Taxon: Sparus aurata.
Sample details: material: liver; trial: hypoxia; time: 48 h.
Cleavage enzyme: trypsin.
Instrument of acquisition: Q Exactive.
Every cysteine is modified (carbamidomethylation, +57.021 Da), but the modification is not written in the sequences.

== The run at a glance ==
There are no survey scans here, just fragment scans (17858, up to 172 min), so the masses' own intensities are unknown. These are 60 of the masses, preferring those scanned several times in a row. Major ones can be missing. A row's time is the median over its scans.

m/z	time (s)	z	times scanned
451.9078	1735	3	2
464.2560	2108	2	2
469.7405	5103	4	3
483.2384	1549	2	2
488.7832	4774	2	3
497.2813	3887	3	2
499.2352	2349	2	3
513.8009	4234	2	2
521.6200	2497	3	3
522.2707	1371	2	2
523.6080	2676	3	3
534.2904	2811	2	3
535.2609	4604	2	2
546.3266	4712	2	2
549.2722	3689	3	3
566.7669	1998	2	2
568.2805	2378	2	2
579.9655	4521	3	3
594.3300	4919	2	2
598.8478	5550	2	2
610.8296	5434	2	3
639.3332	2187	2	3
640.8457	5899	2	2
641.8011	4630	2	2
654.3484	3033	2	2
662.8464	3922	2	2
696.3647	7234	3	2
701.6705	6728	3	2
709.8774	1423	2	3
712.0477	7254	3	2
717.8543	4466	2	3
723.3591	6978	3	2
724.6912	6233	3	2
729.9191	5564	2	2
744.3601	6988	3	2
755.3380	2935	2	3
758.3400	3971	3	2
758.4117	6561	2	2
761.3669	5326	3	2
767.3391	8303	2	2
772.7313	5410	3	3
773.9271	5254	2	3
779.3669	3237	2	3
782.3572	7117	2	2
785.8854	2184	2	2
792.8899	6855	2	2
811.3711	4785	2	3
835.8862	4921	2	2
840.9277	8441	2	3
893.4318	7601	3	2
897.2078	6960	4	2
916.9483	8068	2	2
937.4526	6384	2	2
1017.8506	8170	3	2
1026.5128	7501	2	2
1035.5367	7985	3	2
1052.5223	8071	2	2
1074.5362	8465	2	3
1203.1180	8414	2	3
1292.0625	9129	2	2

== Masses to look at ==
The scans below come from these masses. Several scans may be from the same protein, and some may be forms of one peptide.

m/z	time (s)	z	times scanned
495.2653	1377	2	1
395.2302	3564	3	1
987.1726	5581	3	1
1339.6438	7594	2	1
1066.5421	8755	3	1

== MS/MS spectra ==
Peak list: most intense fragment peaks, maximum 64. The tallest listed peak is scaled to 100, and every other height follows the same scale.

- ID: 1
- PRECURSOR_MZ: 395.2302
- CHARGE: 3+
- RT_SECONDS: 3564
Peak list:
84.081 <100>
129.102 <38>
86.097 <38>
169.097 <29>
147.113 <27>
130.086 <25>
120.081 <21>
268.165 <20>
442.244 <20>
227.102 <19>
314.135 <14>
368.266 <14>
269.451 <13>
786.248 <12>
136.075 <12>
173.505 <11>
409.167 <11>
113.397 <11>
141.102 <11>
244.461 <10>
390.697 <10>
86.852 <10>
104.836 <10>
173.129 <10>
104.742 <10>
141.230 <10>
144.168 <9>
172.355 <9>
Putative IDs: unassigned

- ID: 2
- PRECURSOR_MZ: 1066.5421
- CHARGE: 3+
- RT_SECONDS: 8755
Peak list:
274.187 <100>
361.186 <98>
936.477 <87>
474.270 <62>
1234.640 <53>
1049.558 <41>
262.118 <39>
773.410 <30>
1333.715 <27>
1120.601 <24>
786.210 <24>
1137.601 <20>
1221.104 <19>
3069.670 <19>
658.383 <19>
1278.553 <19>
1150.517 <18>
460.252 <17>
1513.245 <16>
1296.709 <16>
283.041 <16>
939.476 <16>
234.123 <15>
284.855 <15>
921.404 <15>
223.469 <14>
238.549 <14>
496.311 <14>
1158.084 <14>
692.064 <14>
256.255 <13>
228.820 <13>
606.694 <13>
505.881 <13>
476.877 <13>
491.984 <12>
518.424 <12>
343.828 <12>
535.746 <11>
Putative IDs:
* NFVLIPQHTSPDSAVEEVNALYDVVADVR (confidence 90%)
Protein: Deoxyribonuclease (DNASE1, A0A671XL91)
Fragment annotation:
274.187 → y2
460.252 → y4
658.383 → y6
773.410 → y7
936.477 → y8
1049.558 → y9
1120.601 → y10
1333.715 → y12
262.118 → b2
361.186 → b3
474.270 → b4
1137.601 → b10
1234.640 → b11
234.123 → a2

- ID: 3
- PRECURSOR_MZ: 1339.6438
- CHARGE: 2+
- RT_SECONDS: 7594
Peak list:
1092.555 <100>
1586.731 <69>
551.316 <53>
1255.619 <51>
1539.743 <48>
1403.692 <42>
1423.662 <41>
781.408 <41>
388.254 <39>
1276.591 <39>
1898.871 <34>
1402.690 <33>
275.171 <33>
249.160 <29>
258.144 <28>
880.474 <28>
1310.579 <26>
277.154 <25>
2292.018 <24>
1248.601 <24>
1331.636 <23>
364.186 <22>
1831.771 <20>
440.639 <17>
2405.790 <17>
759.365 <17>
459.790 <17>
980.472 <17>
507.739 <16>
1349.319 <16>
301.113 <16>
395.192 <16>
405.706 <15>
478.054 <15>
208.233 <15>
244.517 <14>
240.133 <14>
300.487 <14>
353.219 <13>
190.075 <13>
Putative IDs:
* IYSLNEGYAQHFYPDVTEYLQK (confidence 99%)
Protein: Fructose-1,6-bisphosphatase 1 (fbp1b, A0A671VE97)
Fragment annotation:
275.171 → y2
388.254 → y3
551.316 → y4
781.408 → y6
880.474 → y7
1092.555 → y9
1255.619 → y10
1402.690 → y11
1539.743 → y12
277.154 → b2
364.186 → b3
1276.591 → b11
1423.662 → b12
1586.731 → b13
258.144 → y2-NH3
759.365 → b7-H2O
249.160 → a2
1248.601 → a11
301.113 → int NEG
1403.692 → y11 M+1

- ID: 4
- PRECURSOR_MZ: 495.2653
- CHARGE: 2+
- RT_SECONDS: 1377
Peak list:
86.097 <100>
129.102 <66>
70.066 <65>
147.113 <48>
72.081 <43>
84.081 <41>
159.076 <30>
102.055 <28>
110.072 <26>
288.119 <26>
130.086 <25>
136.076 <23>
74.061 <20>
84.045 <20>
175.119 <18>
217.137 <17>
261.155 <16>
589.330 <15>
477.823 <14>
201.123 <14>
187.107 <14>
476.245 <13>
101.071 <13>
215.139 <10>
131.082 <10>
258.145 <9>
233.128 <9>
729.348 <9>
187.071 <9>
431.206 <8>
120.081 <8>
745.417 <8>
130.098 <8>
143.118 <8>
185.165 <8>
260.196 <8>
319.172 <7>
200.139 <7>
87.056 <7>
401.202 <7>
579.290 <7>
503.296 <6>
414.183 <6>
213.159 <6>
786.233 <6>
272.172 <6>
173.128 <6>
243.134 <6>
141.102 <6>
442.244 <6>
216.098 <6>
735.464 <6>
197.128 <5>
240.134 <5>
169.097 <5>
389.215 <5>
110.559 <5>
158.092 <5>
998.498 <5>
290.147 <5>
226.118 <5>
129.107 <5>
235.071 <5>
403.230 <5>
Putative IDs:
* TGEILSQNK (confidence 99%)
Protein: Nuclear protein localization protein 4 homolog (NPLOC4, A0A671XHQ0)
Fragment annotation:
147.113 → y1
261.155 → y2
389.215 → y3
476.245 → y4
589.330 → y5
159.076 → b2
288.119 → b3
401.202 → b4
129.102 → y1-H2O
130.086 → y1-NH3
74.061 → a1
131.082 → a2
84.045 → imm E-H2O
84.081 → imm K-NH3
86.097 → imm L/I
87.056 → imm N
101.071 → imm Q
102.055 → imm E

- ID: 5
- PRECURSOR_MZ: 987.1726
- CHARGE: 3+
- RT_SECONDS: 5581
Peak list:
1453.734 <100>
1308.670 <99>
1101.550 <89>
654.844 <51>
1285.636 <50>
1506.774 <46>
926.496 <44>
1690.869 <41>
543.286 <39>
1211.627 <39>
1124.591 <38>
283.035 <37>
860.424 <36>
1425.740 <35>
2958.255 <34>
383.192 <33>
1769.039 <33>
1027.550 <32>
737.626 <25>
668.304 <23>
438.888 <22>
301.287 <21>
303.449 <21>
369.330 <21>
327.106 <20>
Putative IDs:
* RGTLDQLTESPSPAPTPSPTPVEELSPR (confidence 90%)
Protein: Protein scribble homolog (SCRIB, A0A671XTL8)
Fragment annotation:
926.496 → y8
1027.550 → y9
1124.591 → y10
1211.627 → y11
1308.670 → y12
654.844 → y12²⁺
1506.774 → y14
543.286 → b5
1101.550 → b10
1285.636 → b12
1453.734 → b14
1425.740 → a14
383.192 → int PTPS

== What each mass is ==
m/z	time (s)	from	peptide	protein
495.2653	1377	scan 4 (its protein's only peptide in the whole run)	TGEILSQNK	NPLOC4 (rests on one peptide)
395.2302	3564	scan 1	unassigned	-
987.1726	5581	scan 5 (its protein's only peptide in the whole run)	RGTLDQLTESPSPAPTPSPTPVEELSPR	SCRIB (rests on one peptide)
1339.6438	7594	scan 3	IYSLNEGYAQHFYPDVTEYLQK	fbp1b
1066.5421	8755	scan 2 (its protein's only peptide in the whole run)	NFVLIPQHTSPDSAVEEVNALYDVVADVR	DNASE1 (rests on one peptide)